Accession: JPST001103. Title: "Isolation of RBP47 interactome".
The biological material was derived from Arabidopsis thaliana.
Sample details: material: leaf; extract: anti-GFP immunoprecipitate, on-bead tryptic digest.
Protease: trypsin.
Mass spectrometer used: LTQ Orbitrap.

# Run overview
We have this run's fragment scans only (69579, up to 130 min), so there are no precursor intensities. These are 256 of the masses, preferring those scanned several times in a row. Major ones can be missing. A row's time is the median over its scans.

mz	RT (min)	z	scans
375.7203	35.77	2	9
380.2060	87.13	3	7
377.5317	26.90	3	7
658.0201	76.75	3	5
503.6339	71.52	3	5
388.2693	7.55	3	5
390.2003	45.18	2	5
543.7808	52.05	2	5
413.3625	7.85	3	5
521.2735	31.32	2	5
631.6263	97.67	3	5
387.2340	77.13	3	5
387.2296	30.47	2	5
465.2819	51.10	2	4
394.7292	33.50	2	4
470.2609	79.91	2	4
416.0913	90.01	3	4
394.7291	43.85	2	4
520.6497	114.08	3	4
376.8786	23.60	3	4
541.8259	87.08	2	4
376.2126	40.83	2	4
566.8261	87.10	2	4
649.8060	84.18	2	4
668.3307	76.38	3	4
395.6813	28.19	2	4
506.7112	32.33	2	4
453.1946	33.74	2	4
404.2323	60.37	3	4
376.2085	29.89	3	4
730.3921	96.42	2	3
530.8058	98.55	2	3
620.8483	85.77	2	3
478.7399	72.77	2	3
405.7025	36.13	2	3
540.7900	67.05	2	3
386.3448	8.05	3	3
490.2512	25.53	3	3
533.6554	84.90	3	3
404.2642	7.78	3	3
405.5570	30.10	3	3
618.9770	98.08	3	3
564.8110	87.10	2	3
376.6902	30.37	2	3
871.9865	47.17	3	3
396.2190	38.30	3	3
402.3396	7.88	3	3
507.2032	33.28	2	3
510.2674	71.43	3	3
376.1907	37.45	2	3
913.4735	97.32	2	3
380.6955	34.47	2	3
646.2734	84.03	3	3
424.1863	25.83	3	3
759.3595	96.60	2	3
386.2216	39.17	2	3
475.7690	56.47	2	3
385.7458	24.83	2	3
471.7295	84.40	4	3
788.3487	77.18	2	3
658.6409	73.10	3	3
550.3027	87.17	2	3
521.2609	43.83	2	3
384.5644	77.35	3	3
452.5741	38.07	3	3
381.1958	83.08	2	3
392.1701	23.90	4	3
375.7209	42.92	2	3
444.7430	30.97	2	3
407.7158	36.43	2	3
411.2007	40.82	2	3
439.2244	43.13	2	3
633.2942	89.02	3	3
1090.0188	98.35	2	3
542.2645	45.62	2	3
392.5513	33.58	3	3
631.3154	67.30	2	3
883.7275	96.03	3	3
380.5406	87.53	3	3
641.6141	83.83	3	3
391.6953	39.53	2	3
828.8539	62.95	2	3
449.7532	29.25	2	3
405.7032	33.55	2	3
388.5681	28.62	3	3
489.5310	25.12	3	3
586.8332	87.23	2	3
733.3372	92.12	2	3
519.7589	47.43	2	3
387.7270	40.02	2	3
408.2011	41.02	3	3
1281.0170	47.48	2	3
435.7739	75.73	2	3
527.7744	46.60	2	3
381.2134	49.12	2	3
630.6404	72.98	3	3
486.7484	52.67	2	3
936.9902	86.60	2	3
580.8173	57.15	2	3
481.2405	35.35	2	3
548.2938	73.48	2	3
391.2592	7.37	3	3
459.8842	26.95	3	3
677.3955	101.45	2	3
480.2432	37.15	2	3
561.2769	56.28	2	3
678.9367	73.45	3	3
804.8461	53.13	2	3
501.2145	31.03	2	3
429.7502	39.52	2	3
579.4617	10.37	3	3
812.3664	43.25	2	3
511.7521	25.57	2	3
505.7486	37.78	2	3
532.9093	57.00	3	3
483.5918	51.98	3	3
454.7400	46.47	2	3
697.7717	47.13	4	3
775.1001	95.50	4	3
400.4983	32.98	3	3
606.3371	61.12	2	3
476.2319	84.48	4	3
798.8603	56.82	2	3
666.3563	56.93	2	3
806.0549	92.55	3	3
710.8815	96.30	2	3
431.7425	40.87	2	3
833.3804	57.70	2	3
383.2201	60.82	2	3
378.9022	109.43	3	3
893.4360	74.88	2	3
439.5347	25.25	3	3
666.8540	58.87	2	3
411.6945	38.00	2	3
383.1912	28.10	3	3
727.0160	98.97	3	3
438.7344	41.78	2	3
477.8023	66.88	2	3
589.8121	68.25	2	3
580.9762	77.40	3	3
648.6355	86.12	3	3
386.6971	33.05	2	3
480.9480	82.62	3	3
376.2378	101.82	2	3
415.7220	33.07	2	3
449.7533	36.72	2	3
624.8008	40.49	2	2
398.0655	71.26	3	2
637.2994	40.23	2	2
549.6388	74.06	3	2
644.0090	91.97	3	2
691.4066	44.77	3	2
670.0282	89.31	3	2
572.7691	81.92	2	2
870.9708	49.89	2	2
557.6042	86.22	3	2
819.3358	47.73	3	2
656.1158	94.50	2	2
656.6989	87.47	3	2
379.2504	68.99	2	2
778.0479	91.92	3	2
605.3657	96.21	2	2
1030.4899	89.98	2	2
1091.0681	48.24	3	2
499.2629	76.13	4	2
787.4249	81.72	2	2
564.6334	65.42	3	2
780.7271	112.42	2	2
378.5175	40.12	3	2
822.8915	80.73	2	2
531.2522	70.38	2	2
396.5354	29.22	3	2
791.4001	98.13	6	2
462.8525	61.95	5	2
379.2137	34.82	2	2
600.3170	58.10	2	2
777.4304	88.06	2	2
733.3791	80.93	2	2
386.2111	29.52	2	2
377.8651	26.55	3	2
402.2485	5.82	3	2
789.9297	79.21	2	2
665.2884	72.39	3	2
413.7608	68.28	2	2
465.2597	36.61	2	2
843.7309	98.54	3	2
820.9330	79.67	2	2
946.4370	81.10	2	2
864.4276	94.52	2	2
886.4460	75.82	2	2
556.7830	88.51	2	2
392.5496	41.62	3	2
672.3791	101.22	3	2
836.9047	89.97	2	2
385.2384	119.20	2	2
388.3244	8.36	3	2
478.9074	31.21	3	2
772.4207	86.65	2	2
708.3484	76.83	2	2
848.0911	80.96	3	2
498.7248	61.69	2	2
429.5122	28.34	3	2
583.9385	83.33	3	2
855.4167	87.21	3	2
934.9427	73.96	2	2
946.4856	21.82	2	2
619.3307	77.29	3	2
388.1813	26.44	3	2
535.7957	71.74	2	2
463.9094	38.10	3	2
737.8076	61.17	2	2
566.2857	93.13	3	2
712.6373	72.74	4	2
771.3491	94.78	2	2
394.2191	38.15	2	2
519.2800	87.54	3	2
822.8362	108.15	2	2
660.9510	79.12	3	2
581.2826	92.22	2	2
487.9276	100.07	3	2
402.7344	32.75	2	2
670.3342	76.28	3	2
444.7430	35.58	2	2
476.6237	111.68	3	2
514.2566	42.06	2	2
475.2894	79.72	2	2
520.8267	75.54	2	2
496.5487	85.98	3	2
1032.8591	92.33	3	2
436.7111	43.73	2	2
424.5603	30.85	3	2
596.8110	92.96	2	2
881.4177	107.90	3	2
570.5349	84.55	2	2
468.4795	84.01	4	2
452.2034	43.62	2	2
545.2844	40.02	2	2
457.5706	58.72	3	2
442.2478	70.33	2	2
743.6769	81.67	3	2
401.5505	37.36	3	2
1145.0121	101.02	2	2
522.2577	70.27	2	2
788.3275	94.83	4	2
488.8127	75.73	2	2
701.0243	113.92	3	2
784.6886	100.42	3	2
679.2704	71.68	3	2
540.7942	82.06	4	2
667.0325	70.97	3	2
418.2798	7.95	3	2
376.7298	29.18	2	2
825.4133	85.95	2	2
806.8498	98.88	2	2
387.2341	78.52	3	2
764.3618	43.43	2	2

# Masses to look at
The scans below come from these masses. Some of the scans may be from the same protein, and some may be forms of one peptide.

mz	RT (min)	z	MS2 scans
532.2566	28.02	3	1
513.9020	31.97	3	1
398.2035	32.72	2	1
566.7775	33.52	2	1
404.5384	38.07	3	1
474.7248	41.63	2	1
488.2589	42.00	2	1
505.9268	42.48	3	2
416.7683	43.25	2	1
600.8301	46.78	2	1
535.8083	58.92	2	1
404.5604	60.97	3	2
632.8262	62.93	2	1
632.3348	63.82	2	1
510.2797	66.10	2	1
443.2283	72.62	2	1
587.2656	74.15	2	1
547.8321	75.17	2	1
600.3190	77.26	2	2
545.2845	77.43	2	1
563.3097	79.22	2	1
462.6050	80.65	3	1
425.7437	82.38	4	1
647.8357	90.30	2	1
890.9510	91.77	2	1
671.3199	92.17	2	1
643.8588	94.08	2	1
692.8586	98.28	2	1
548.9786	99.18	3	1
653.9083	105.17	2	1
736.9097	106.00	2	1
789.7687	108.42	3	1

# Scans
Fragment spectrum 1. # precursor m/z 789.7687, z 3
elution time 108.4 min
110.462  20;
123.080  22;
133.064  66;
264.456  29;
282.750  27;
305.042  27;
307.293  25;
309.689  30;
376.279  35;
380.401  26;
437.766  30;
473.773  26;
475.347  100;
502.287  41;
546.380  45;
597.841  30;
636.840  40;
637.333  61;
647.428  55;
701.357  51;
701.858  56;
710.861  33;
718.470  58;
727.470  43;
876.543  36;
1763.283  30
Marked peaks: none
Peptide matches: no peptide assigned

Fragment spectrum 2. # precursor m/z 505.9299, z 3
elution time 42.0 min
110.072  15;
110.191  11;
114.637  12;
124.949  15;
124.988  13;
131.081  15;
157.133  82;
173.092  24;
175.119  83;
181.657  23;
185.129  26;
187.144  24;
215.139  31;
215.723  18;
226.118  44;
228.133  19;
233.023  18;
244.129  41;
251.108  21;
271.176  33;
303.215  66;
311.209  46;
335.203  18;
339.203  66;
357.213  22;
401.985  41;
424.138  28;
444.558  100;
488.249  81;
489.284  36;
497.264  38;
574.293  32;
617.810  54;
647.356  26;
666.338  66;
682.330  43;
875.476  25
Marked peaks: y1 +R 175.119; y2 +K 303.215; y5 +QTD 647.356; y10++ 574.293; y11++ +S 617.810; y12++ +P 666.338; y12+++ 444.558; b2 +AI 185.129; a2 157.133
Peptide matches:
  AIPSSADNIQTDKR (very likely)
Source protein: COP1-interacting protein 4.1 (CIP41, F4JHQ0)

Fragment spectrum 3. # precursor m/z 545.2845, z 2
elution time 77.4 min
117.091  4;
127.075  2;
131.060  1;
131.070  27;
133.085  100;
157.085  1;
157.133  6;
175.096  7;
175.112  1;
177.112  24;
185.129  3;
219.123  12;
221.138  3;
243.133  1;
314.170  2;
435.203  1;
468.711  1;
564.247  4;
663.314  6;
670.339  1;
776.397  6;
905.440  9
Marked peaks: y3 +EMR 435.203; y4 +E 564.247; y5 +V 663.314; y6 +L 776.397; y7 +E 905.440; b2 +AL 185.129; b3 +E 314.170; a2 157.133
Peptide matches:
  ALELVEEMR (near certain)
Source protein: hypothetical protein (AT9943_LOCUS19392, A0A7G2FBI3)

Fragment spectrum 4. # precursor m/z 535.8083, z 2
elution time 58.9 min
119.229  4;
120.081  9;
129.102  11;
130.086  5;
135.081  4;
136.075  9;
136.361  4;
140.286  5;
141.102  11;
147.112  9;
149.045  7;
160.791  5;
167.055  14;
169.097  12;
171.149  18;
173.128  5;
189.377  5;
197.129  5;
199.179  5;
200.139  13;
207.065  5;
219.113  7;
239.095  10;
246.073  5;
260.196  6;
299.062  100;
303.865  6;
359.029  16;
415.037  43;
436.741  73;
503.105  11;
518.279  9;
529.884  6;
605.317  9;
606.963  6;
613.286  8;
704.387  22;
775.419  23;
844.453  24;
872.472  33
Marked peaks: y1 +K 147.112; y2 +L 260.196; y4 +EE 518.279; y5 +S 605.317; y6 +V 704.387; y7 +A 775.419; y8 +P 872.472; y8++ 436.741; y1-H2O 129.102; y1-NH3 130.086; a2 171.149; internal PAVSEE 613.286
Peptide matches:
  VVPAVSEELK (near certain)
Source protein: Eukaryotic translation initiation factor 2 subunit alpha (EIF2A, Q9FE78)

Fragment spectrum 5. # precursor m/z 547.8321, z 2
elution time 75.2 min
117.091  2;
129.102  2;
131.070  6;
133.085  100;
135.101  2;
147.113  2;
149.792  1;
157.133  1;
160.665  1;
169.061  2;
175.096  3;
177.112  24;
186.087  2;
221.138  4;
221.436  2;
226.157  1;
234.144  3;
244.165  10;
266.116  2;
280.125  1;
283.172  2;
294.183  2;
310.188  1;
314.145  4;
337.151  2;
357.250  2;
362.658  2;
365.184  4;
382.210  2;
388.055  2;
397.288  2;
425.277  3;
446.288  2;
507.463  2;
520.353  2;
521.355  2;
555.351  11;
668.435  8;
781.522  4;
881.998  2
Marked peaks: y1 +K 147.113; y2 +P 244.165; y3 +I 357.250; y5 +PT 555.351; y6 +L 668.435; y7 +I 781.522; b2 +AN 186.087; b3 +Q 314.145; y1-H2O 129.102; y2-H2O 226.157; y8-H2O++ 446.288; b2-NH3 169.061
Peptide matches:
  ANQILPTIPK (near certain)
Source protein: Coatomer subunit beta'-3 (At3g15980, Q8L828)

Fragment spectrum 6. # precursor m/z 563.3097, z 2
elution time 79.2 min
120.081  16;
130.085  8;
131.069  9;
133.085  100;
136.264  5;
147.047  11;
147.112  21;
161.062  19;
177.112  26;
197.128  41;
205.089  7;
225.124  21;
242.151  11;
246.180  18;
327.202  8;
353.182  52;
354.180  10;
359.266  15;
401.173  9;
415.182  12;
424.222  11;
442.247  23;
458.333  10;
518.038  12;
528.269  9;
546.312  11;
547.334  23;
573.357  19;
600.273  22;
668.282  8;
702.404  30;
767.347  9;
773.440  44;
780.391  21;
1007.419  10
Marked peaks: y1 +K 147.112; y2 +V 246.180; y3 +I 359.266; y4 +V 458.333; y5 +D 573.357; y6 +E 702.404; y7 +A 773.440; b2 +[-17.0265]-QL 225.124; b3 +Q 353.182; b4 +A 424.222; b6 +ED 668.282; b7 +V 767.347; y1-NH3 130.085; y8-H2O++ 442.247; a2 197.128; internal LQ 242.151; internal AEDV 415.182
Peptide matches:
  [-17.0265]-QLQAEDVIVK (near certain)
Source protein: Small ribosomal subunit protein bS1c (RPS1, Q93VC7)

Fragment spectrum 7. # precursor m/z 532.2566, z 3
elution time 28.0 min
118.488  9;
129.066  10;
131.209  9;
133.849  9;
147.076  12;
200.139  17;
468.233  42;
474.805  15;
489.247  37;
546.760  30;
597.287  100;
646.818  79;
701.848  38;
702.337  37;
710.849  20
Marked peaks: y9++ 489.247; y10++ +D 546.760; y11++ +T 597.287; y12++ +V 646.818; y13++ +Q 710.849; y13-H2O++ 701.848; y13-NH3++ 702.337; a2 147.076; internal KA 200.139
Peptide matches:
  SSQVTDTSANKAEEK (very likely)
Source protein: Exocyst complex component SEC5A (SEC5A, Q8S3U9)

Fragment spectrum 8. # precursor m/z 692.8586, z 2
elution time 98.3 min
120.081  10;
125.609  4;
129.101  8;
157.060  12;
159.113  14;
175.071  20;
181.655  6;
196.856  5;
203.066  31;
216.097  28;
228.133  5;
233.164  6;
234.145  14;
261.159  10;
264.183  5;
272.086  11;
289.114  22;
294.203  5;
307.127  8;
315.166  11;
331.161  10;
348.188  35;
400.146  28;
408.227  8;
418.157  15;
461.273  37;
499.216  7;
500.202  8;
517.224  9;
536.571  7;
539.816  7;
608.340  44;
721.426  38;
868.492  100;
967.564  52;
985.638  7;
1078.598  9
Marked peaks: y2 +SK 234.145; y3 +N 348.188; y4 +L 461.273; y5 +F 608.340; y6 +L 721.426; y7 +F 868.492; y8 +V 967.564; b2 +SD 203.066; b4 +SQ 418.157; b5 +V 517.224; y1-H2O 129.101; y3-NH3 331.161; y9-NH3 1078.598; b3-H2O 272.086; b4-H2O 400.146; b5-H2O 499.216; b5-NH3 500.202; a2 175.071; internal SQ 216.097; internal QV 228.133; internal FL-CO 233.164; internal FL 261.159; internal SQV 315.166; internal FLF 408.227; immonium F 120.081
Peptide matches:
  SDSQVFLFLNSK (near certain)
Source protein: Large ribosomal subunit protein eL24y (RPL24B, P38666) (or a close relative)

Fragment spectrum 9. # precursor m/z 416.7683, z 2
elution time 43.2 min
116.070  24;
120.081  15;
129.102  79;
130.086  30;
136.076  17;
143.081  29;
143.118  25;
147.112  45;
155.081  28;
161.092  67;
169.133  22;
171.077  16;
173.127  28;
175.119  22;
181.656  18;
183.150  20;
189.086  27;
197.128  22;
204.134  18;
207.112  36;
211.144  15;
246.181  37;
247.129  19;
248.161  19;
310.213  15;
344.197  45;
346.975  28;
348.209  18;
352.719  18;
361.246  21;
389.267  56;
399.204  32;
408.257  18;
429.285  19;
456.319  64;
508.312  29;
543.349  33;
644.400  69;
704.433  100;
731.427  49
Marked peaks: y1 +K 147.112; y2 +T 248.161; y3 +L 361.246; y4 +F 508.312; y6 +PV 704.433; y6++ 352.719; y1-H2O 129.102; y1-NH3 130.086; parent-NH3++ 408.257; internal PVF 344.197; immonium F 120.081
Peptide matches:
  KPVFLTK (near certain)
Source protein: DEAD-box ATP-dependent RNA helicase 21 (RH21, P93008) (or a close relative)
Probably mixed in: TSTSPIVK [z=2] - b2 189.086; y2 246.181; y4 456.319; y5 543.349; y6 644.400; y7 731.427

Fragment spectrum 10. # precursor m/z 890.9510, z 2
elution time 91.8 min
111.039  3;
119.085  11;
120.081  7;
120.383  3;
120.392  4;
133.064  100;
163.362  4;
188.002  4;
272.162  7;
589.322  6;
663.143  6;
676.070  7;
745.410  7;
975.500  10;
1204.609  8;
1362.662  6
Marked peaks: y5 589.322; y7 +GV 745.410; y9 +TE 975.500; y11 +TQ 1204.609; b3 +TGL 272.162; immonium F 120.081
Peptide matches:
  TGLFSATQTEGVEELAK (very likely)
Source protein: DEAD-box ATP-dependent RNA helicase 18 (RH18, Q9FLB0)

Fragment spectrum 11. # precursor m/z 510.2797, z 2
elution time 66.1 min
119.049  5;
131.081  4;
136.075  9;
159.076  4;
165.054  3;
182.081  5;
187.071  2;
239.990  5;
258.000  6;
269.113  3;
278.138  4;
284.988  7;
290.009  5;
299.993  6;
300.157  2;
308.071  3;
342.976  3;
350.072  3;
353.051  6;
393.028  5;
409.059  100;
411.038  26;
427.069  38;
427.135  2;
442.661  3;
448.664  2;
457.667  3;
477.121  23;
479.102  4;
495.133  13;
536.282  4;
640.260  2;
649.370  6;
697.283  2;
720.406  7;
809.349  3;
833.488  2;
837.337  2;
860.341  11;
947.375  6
Marked peaks: y4 536.282; y5 +L 649.370; y6 +A 720.406; y7 +L 833.488; b2 +GE 187.071; b3 +L 300.157; a2 159.076; immonium Y 136.075
Peptide matches:
  GELALTYPR (likely)
Source protein: Large ribosomal subunit protein uL6c (RPL6, O23049), if the peptide is right

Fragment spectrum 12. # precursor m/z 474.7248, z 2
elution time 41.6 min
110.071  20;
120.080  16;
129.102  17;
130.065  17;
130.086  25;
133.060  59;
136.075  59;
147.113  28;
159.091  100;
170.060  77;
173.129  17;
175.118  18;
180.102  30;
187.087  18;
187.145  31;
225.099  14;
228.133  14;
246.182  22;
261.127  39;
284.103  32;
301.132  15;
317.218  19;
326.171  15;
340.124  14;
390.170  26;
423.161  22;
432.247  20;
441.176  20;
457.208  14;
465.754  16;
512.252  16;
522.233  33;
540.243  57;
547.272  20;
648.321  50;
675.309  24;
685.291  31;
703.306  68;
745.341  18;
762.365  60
Marked peaks: y1 +N 133.060; b2 +HS 225.099; b3 +D 340.124; b4 +T 441.176; b5 +V 540.243; b6 +Y 703.306; y2-H2O 228.133; b4-H2O 423.161; b5-H2O 522.233; b6-H2O 685.291; a6 675.309; immonium H 110.071; immonium Y 136.075
Peptide matches:
  HSDTVYIN (near certain)
Source protein: DEAD-box ATP-dependent RNA helicase 21 (RH21, P93008)

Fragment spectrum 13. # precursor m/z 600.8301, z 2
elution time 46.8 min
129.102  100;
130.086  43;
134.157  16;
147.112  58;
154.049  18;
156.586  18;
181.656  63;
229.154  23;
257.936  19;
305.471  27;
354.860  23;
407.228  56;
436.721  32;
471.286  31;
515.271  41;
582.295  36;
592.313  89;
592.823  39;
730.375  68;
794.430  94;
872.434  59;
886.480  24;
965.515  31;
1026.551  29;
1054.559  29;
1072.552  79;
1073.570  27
Marked peaks: y1 +K 147.112; y3 +PY 407.228; y6 +PPE 730.375; y7 +R 886.480; y8 +W 1072.552; b3 +KWR 471.286; b6 +PPE 794.430; b8 +PY 1054.559; y1-H2O 129.102; y1-NH3 130.086; a8 1026.551; parent-NH3++ 592.313
Peptide matches:
  KWRPPEPYK (near certain)
Source protein: Large ribosomal subunit protein uL6c (RPL6, O23049)

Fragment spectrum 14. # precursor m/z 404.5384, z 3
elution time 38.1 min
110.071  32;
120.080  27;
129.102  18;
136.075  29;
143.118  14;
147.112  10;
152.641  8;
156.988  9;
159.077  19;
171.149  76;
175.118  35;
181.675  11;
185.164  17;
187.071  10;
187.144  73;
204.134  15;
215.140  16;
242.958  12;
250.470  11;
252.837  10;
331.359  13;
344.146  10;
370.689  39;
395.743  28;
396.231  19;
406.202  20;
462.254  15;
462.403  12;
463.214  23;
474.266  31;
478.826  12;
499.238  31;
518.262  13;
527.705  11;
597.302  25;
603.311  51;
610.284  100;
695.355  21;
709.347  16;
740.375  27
Marked peaks: y1 +R 175.118; y4 +AVE 474.266; y5 +E 603.311; y6 +H 740.375; y6++ 370.689; y7++ +A 406.202; y9++ +DA 499.238; b2 +TI 215.140; a2 187.144; immonium H 110.071
Peptide matches:
  TIDAAHEAVER (near certain)
Source protein: Nuclear pore complex protein NUP85 (NUP85, Q8RXH2)

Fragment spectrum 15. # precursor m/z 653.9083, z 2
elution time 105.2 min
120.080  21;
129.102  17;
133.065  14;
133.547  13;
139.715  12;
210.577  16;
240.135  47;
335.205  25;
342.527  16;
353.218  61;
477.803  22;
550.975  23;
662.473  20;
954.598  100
Marked peaks: y9 954.598; y9++ 477.803; b2 +[-17.0265]-QK 240.135; b3 +I 353.218; y1-H2O 129.102; b3-H2O 335.205
Peptide matches:
  [-17.0265]-QKIPSIVALINK (toss-up)
Source protein: Phragmoplastin DRP1C (DRP1C, Q8LF21), if the peptide is right

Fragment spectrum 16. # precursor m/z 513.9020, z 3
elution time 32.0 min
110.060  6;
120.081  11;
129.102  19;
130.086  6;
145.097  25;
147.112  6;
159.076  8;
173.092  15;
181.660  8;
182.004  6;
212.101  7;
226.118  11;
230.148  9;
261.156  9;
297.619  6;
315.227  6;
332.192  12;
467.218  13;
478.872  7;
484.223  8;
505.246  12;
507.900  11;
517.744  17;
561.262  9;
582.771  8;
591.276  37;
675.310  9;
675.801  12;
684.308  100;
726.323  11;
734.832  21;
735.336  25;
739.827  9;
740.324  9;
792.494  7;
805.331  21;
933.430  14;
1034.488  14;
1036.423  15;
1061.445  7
Marked peaks: y1 +K 147.112; y2 +N 261.156; y3 +A 332.192; y5 +ND 561.262; y7 +DE 805.331; y8 +K 933.430; y8++ 467.218; y9 +T 1034.488; y9++ 517.744; y10++ +F 591.276; y12++ +GE 684.308; y13++ +T 734.832; b2 +AT 173.092; y1-H2O 129.102; y1-NH3 130.086; y10-NH3++ 582.771; y12-H2O++ 675.310; y12-NH3++ 675.801; y13-NH3++ 726.323; b3-H2O 212.101; a2 145.097; parent-H2O+++ 507.900; internal TG 159.076; internal TK 230.148; immonium F 120.081; y13++ isotope 735.336
Peptide matches:
  ATGEFTKDENDANK (near certain)
Source protein: Coatomer subunit beta-1 (At4g31480, Q9SV21) (or a close relative)

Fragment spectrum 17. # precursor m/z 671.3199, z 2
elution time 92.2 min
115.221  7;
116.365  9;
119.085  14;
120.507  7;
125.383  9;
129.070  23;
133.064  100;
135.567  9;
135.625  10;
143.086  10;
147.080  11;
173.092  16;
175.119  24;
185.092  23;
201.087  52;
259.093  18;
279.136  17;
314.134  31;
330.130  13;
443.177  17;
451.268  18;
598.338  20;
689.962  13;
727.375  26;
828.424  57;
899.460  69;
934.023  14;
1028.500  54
Marked peaks: y1 +R 175.119; y3 +YL 451.268; y4 +F 598.338; y5 +E 727.375; y6 +T 828.424; y7 +A 899.460; y8 +E 1028.500; b2 +[+42.0106]-AA 185.092; b3 +E 314.134; b4 +E 443.177; internal AT 173.092; internal AE 201.087; internal EE 259.093; internal AEE 330.130
Peptide matches:
  [+42.0106]-AAEEATEFYLR (near certain)
Source protein: hypothetical protein (AT9943_LOCUS103, A0A7G2DQM9)

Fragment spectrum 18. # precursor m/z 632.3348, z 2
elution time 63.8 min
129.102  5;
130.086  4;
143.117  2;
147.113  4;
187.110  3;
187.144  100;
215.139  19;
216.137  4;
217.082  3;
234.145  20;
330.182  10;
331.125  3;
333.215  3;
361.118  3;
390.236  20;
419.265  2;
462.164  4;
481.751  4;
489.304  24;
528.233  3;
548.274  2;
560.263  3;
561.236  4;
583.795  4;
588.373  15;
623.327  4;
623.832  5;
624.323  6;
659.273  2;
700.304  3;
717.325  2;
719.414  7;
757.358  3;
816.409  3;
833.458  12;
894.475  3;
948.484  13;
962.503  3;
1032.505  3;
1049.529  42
Marked peaks: y1 +K 147.113; y2 +S 234.145; y3 +V 333.215; y4 +G 390.236; y5 +V 489.304; y6 +V 588.373; y7 +M 719.414; y8 +N 833.458; y9 +D 948.484; y10 +T 1049.529; b2 +TL 215.139; y1-H2O 129.102; y1-NH3 130.086; y2-H2O 216.137; y10-NH3 1032.505; b5-NH3 528.233; b6-NH3 659.273; b7-H2O 757.358; a2 187.144; parent-H2O++ 623.327; internal VS 187.110; internal TD 217.082; internal TDN 331.125; internal DNM 361.118; internal TDNM 462.164; parent-H2O++ isotope 623.832
Peptide matches:
  TLTDNMVVGVSK (near certain)
Source protein: Large ribosomal subunit protein uL6c (RPL6, O23049)

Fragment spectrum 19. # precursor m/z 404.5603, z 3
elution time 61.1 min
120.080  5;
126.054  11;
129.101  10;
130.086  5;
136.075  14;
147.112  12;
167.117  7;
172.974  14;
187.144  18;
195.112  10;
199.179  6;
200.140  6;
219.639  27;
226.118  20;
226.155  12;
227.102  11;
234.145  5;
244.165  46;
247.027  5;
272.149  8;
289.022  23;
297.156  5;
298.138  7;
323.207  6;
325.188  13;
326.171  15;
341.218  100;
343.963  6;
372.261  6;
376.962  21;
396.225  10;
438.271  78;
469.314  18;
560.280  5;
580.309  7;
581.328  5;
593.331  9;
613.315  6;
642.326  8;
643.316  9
Marked peaks: y1 +K 147.112; y2 +P 244.165; y3 +P 341.218; y4 +P 438.271; y4++ 219.639; b3 +APQ[+0.9840] 298.138; y1-H2O 129.101; y1-NH3 130.086; y2-H2O 226.155; y3-H2O 323.207; internal PP-CO 167.117; internal PP 195.112; internal PQ[+0.9840] 227.102; internal PQ[+0.9840]V 326.171; immonium Y 136.075
Peptide matches:
  APQ[+0.9840]VYTIPPPK (likely)

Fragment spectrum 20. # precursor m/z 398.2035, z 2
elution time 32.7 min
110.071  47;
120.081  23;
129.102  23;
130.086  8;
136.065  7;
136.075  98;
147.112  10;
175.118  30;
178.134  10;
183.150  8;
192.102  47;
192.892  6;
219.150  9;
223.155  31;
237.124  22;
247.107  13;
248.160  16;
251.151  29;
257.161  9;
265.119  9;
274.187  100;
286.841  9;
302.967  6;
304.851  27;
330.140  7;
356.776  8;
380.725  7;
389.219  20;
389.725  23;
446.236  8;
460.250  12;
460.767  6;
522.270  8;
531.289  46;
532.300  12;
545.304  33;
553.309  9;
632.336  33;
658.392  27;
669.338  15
Marked peaks: y1 +R 175.118; y2 +V 274.187; y3 +D 389.219; y4 +A 460.250; y5 +A 531.289; y6 +T 632.336; b2 +YT 265.119; y2-NH3 257.161; b2-H2O 247.107; a2 237.124; immonium Y 136.075
Peptide matches:
  YTAADVR (near certain)
Source protein: hypothetical protein (AT9943_LOCUS19392, A0A7G2FBI3)

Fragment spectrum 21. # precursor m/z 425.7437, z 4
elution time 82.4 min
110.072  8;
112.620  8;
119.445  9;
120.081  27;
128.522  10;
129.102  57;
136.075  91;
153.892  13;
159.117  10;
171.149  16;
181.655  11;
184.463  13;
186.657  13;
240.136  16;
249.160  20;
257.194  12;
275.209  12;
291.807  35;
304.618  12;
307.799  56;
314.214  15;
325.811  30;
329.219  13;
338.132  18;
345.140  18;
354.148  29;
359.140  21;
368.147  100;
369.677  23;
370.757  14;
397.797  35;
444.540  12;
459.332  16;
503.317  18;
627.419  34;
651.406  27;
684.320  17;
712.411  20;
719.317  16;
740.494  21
Marked peaks: y2 +KK 275.209; y4 +AL 459.332; y6 +PA 627.419; y6++ 314.214; y7++ +L 370.757; y9++ +HQ 503.317; y13++ 712.411; y1-H2O 129.102; a2 249.160; internal PAA 240.136; immonium H 110.072; immonium F 120.081; immonium Y 136.075
Peptide matches:
  IYGVFDHQLPAALKK (very likely)
Source protein: Phragmoplastin DRP1C (DRP1C, Q8LF21)

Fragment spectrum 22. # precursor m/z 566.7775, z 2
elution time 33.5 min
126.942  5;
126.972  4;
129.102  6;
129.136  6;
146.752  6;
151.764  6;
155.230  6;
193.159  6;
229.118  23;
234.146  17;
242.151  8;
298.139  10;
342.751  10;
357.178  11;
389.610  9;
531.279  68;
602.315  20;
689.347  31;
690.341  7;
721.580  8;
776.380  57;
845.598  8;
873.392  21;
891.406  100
Marked peaks: y2 +SK 234.146; y5 +PAE 531.279; y6 +A 602.315; y7 +S 689.347; y8 +S 776.380; y9 +D 891.406; b3 +GAI 242.151; b4 +D 357.178; y1-H2O 129.102; y9-H2O 873.392; internal ID 229.118; internal PAE 298.139
Peptide matches:
  GAIDSSAPAESK (near certain)
Source protein: Uncharacterized protein (AXX17_At3g56830, A0A178VJL9)

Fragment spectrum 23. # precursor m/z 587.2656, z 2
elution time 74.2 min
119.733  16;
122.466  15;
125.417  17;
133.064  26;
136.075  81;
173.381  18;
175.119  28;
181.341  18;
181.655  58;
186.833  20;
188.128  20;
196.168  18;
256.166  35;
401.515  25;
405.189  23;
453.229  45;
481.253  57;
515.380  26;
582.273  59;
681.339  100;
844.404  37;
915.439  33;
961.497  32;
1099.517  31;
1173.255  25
Marked peaks: y1 +R 175.119; y3 +FM 453.229; y4 +E 582.273; y5 +V 681.339; y6 +Y 844.404; y7 +A 915.439; immonium Y 136.075
Peptide matches:
  EEAYVEFMR (near certain)
Source protein: DEAD-box ATP-dependent RNA helicase 18 (RH18, Q9FLB0)

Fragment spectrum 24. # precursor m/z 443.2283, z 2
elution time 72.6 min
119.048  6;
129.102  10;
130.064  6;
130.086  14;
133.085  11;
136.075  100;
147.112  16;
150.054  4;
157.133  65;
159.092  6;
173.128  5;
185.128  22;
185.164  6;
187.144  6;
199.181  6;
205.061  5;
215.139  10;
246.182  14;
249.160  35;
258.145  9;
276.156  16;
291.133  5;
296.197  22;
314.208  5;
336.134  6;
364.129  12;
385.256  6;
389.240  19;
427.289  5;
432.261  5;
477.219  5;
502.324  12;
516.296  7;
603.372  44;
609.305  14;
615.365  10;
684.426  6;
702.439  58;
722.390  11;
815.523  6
Marked peaks: y1 +K 147.112; y2 +E 276.156; y3 +I 389.240; y4 +L 502.324; y1-H2O 129.102; y1-NH3 130.086; y2-H2O 258.145
Peptide matches:
  MHDLIEK (likely)
Source protein: Sucrose synthase 6 (SUS6, Q9FX32), if the peptide is right

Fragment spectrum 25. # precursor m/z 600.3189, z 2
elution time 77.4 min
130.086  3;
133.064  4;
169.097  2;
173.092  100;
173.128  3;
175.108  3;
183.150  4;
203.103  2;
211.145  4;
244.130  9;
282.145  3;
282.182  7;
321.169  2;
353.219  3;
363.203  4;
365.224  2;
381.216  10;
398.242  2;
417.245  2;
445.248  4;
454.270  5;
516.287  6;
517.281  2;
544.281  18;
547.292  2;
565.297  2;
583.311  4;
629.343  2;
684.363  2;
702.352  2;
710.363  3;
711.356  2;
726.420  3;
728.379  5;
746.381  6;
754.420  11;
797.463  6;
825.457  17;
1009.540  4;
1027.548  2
Marked peaks: y2 +PG 173.092; y3 +A 244.130; y5 +PL 454.270; b2 +TT 203.103; b6 583.311; b7 +Y 746.381; b10 +PLA 1027.548; b3-H2O 282.145; b6-H2O 565.297; b10-H2O 1009.540; a2 175.108; internal AP 169.097; internal PL-CO 183.150; internal PL 211.145; internal PLA 282.182; internal PPSV 381.216; internal YPLA 445.248; internal PPSVY 544.281
Peptide matches:
  TTPPSVYPLAPG (very likely)

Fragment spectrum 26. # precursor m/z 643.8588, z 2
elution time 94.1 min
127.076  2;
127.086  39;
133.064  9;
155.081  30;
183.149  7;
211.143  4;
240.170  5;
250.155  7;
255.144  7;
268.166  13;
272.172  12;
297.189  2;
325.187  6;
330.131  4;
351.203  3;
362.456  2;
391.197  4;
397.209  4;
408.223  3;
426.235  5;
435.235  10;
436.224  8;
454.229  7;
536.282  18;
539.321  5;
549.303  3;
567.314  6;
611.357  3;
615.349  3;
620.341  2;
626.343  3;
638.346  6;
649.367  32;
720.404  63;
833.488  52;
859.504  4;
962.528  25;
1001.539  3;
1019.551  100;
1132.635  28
Marked peaks: y2 +PR 272.172; y3 +Y 435.235; y4 +T 536.282; y5 +L 649.367; y6 +A 720.404; y7 +L 833.488; y8 +E 962.528; y9 +G 1019.551; y10 +L 1132.635; y11++ +P 615.349; b2 +GP 155.081; b3 +L 268.166; b4 +G 325.187; b5 +E 454.229; b6 +L 567.314; b7 +A 638.346; y2-NH3 255.144; y9-H2O 1001.539; b3-H2O 250.155; b6-H2O 549.303; b7-H2O 620.341; a2 127.086; a3 240.170; a4 297.189; a5 426.235; a6 539.321; internal PL-CO 183.149; internal PL 211.143; internal PLGE 397.209
Peptide matches:
  GPLGELALTYPR (near certain)
Source protein: Large ribosomal subunit protein uL6c (RPL6, O23049)

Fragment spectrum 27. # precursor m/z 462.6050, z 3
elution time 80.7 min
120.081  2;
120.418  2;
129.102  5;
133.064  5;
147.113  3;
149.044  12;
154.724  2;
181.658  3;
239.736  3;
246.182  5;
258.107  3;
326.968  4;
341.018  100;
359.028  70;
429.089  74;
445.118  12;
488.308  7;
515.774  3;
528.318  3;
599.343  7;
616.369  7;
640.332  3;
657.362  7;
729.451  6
Marked peaks: y1 +K 147.113; y2 +V 246.182; y4 +EL 488.308; y5 +Q 616.369; y6 +L 729.451; b5 528.318; b6 +E 657.362; y1-H2O 129.102; y5-NH3 599.343; b6-NH3 640.332
Peptide matches:
  KLSAQELQELVK (very likely)
Source protein: Thioredoxin-like protein CITRX, chloroplastic (CITRX, Q9M7X9)

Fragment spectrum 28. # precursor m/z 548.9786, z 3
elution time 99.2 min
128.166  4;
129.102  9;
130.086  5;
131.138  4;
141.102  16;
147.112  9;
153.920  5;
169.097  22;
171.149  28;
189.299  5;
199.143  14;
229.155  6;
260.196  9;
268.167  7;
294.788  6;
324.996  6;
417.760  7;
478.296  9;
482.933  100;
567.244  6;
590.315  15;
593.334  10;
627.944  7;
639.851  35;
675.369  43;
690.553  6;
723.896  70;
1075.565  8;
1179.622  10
Compared with scan 4, the neutral mass is about 574.31 Da heavier. The peaks in common include scan 4's y1 and y2. Shifted by that mass, divided by the ion's charge: scan 4's y5 to 1179.622 (y10 here), y8++ to 723.896 (y13++ here).
Marked peaks: y1 +K 147.112; y2 +L 260.196; y4 +AF 478.296; y5 +D 593.334; y7++ +LK 417.760; y10 +SEE 1179.622; y10++ 590.315; y11++ +V 639.851; y12++ +A 675.369; y13++ +P 723.896; y13+++ 482.933; b2 +VV 199.143; y1-H2O 129.102; y1-NH3 130.086; y9-NH3 1075.565; a2 171.149; internal PA-CO 141.102; internal PA 169.097; internal VPA 268.167
Peptide matches:
  VVPAVSEELKDAFLK (near certain)
Source protein: Eukaryotic translation initiation factor 2 subunit alpha (EIF2A, Q9FE78)

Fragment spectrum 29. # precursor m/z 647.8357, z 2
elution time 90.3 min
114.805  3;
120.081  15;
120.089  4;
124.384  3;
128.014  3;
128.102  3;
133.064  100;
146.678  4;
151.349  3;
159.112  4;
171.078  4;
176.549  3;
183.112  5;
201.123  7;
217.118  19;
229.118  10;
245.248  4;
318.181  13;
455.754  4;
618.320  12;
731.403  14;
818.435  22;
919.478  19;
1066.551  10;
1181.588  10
Marked peaks: y5 618.320; y6 +L 731.403; y7 +S 818.435; y8 +T 919.478; y9 +F 1066.551; y10 +D 1181.588; b2 +ID 229.118; a2 201.123; immonium F 120.081
Peptide matches:
  IDFTSLENTVR (near certain)
Source protein: Exocyst complex component SEC5A (SEC5A, Q8S3U9) (or a close relative)

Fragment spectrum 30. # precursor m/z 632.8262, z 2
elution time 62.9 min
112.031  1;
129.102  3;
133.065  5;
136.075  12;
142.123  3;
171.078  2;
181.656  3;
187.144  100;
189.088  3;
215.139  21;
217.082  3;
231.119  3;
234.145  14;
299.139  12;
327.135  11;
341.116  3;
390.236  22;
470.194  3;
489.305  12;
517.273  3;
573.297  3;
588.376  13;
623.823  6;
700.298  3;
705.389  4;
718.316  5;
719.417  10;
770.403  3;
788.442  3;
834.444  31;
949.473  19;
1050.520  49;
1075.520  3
Compared with scan 18, the neutral mass is about 0.98 Da heavier. Recurring here: scan 18's b2, y2, y4, y5, y6 and y7. Shifted by that mass: scan 18's y8 to 834.444, y9 to 949.473, y10 to 1050.520.
Marked peaks: y2 +SK 234.145; y4 +GV 390.236; y5 +V 489.305; y6 +V 588.376; y7 +M 719.417; y8 +N[+0.9840] 834.444; y9 +D 949.473; y10 +T 1050.520; b2 +TL 215.139; y1-H2O 129.102; y11-H2O++ 573.297; a2 187.144; parent-H2O++ 623.823; internal TD-CO 189.088; internal TD 217.082; internal MV 231.119
Peptide matches:
  TLTDN[+0.9840]MVVGVSK (near certain)
Source protein: Large ribosomal subunit protein uL6c (RPL6, O23049)

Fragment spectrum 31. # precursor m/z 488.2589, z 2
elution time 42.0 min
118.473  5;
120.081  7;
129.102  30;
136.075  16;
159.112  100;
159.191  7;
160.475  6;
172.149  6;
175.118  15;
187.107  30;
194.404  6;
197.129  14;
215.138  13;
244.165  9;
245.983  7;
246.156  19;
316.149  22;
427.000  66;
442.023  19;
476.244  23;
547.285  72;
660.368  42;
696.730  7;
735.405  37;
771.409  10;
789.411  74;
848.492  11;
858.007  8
Marked peaks: y1 +R 175.118; y2 +A 246.156; y4 +TE 476.244; y5 +A 547.285; y6 +I 660.368; y7 +E 789.411; b2 +SV 187.107; b3 +E 316.149; y7-H2O 771.409; a2 159.112
Peptide matches:
  SVEIATEAR (near certain)
Source protein: Homocysteine S-methyltransferase 2 (HMT-2, Q9M1W4)

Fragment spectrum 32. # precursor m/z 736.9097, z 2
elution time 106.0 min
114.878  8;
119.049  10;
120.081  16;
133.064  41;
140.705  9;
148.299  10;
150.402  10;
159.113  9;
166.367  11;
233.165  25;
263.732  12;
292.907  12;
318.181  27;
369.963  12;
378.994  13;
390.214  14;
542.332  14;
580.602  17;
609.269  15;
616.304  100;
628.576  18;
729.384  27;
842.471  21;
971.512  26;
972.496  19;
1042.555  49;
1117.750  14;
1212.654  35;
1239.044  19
Marked peaks: y3 +QSR 390.214; y5 +PE 616.304; y6 +I 729.384; y7 +L 842.471; y8 +E 971.512; y9 +A 1042.555; y11 +GL 1212.654; b3 +FIG 318.181; a2 233.165; immonium F 120.081
Peptide matches:
  FIGLAELIPEQSR (near certain)
Source protein: BTB/POZ domain-containing protein SR1IP1 (SR1IP1, Q66GP0)

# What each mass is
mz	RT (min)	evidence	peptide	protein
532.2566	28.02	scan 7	SSQVTDTSANKAEEK	SEC5A
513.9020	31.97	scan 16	ATGEFTKDENDANK	At4g31480 (or a close relative)
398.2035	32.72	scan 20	YTAADVR	hypothetical protein (A0A7G2FBI3)
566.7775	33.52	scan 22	GAIDSSAPAESK	Uncharacterized protein (A0A178VJL9)
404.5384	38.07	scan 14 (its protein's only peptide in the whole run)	TIDAAHEAVER	NUP85 (rests on one peptide)
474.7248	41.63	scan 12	HSDTVYIN	RH21
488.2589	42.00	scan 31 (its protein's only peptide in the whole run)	SVEIATEAR	HMT-2 (rests on one peptide)
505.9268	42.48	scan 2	AIPSSADNIQTDKR	CIP41
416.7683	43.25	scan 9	KPVFLTK	RH21 (or a close relative)
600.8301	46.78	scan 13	KWRPPEPYK	RPL6
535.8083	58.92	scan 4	VVPAVSEELK	EIF2A
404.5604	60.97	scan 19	APQ[+0.9840]VYTIPPPK (uncertain)	-
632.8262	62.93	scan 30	TLTDN[+0.9840]MVVGVSK	RPL6
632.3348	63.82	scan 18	TLTDNMVVGVSK	RPL6
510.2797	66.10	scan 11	GELALTYPR (uncertain)	RPL6, if the peptide is right
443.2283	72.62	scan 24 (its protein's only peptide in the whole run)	MHDLIEK (uncertain)	SUS6, if the peptide is right (rests on one peptide)
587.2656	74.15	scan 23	EEAYVEFMR	RH18
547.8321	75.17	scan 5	ANQILPTIPK	At3g15980
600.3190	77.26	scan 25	TTPPSVYPLAPG	-
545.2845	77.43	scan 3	ALELVEEMR	hypothetical protein (A0A7G2FBI3)
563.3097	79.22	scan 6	[-17.0265]-QLQAEDVIVK	RPS1
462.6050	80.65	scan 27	KLSAQELQELVK	CITRX
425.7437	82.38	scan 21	IYGVFDHQLPAALKK	DRP1C
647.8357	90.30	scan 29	IDFTSLENTVR	SEC5A (or a close relative)
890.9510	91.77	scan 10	TGLFSATQTEGVEELAK	RH18
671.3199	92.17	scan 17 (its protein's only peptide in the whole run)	[+42.0106]-AAEEATEFYLR	hypothetical protein (A0A7G2DQM9) (rests on one peptide)
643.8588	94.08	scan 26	GPLGELALTYPR	RPL6
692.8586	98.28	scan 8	SDSQVFLFLNSK	RPL24B (or a close relative)
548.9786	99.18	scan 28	VVPAVSEELKDAFLK	EIF2A
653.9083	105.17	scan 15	[-17.0265]-QKIPSIVALINK (uncertain)	DRP1C, if the peptide is right
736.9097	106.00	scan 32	FIGLAELIPEQSR	SR1IP1
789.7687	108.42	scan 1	not assigned	-

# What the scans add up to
- Scans 3 and 20: 2 peptides of hypothetical protein (AT9943_LOCUS19392, A0A7G2FBI3). These scans cover residues 156-164 and 255-261 of its 448 residues.
- Scans 4 and 28: 2 peptides of Eukaryotic translation initiation factor 2 subunit alpha (EIF2A, Q9FE78). These scans cover residues 180-194 of its 344 residues.
- Scans 7 and 29: 2 peptides of Exocyst complex component SEC5A (SEC5A, Q8S3U9). These scans cover residues 414-424 and 552-566 of its 1090 residues. 1 of the peptides could also come from a close relative.
- Scans 9 and 12: 2 peptides of DEAD-box ATP-dependent RNA helicase 21 (RH21, P93008). These scans cover residues 24-30 and 726-733 of its 733 residues. 1 of the peptides could also come from a close relative.
- Scans 10 and 23: 2 peptides of DEAD-box ATP-dependent RNA helicase 18 (RH18, Q9FLB0). These scans cover residues 201-217 and 386-394 of its 593 residues.
- Scans 13, 18, 26 and 30: 3 peptides of Large ribosomal subunit protein uL6c (RPL6, O23049). These scans cover residues 70-81, 113-124 and 193-201 of its 223 residues. Scan 11 may belong here too.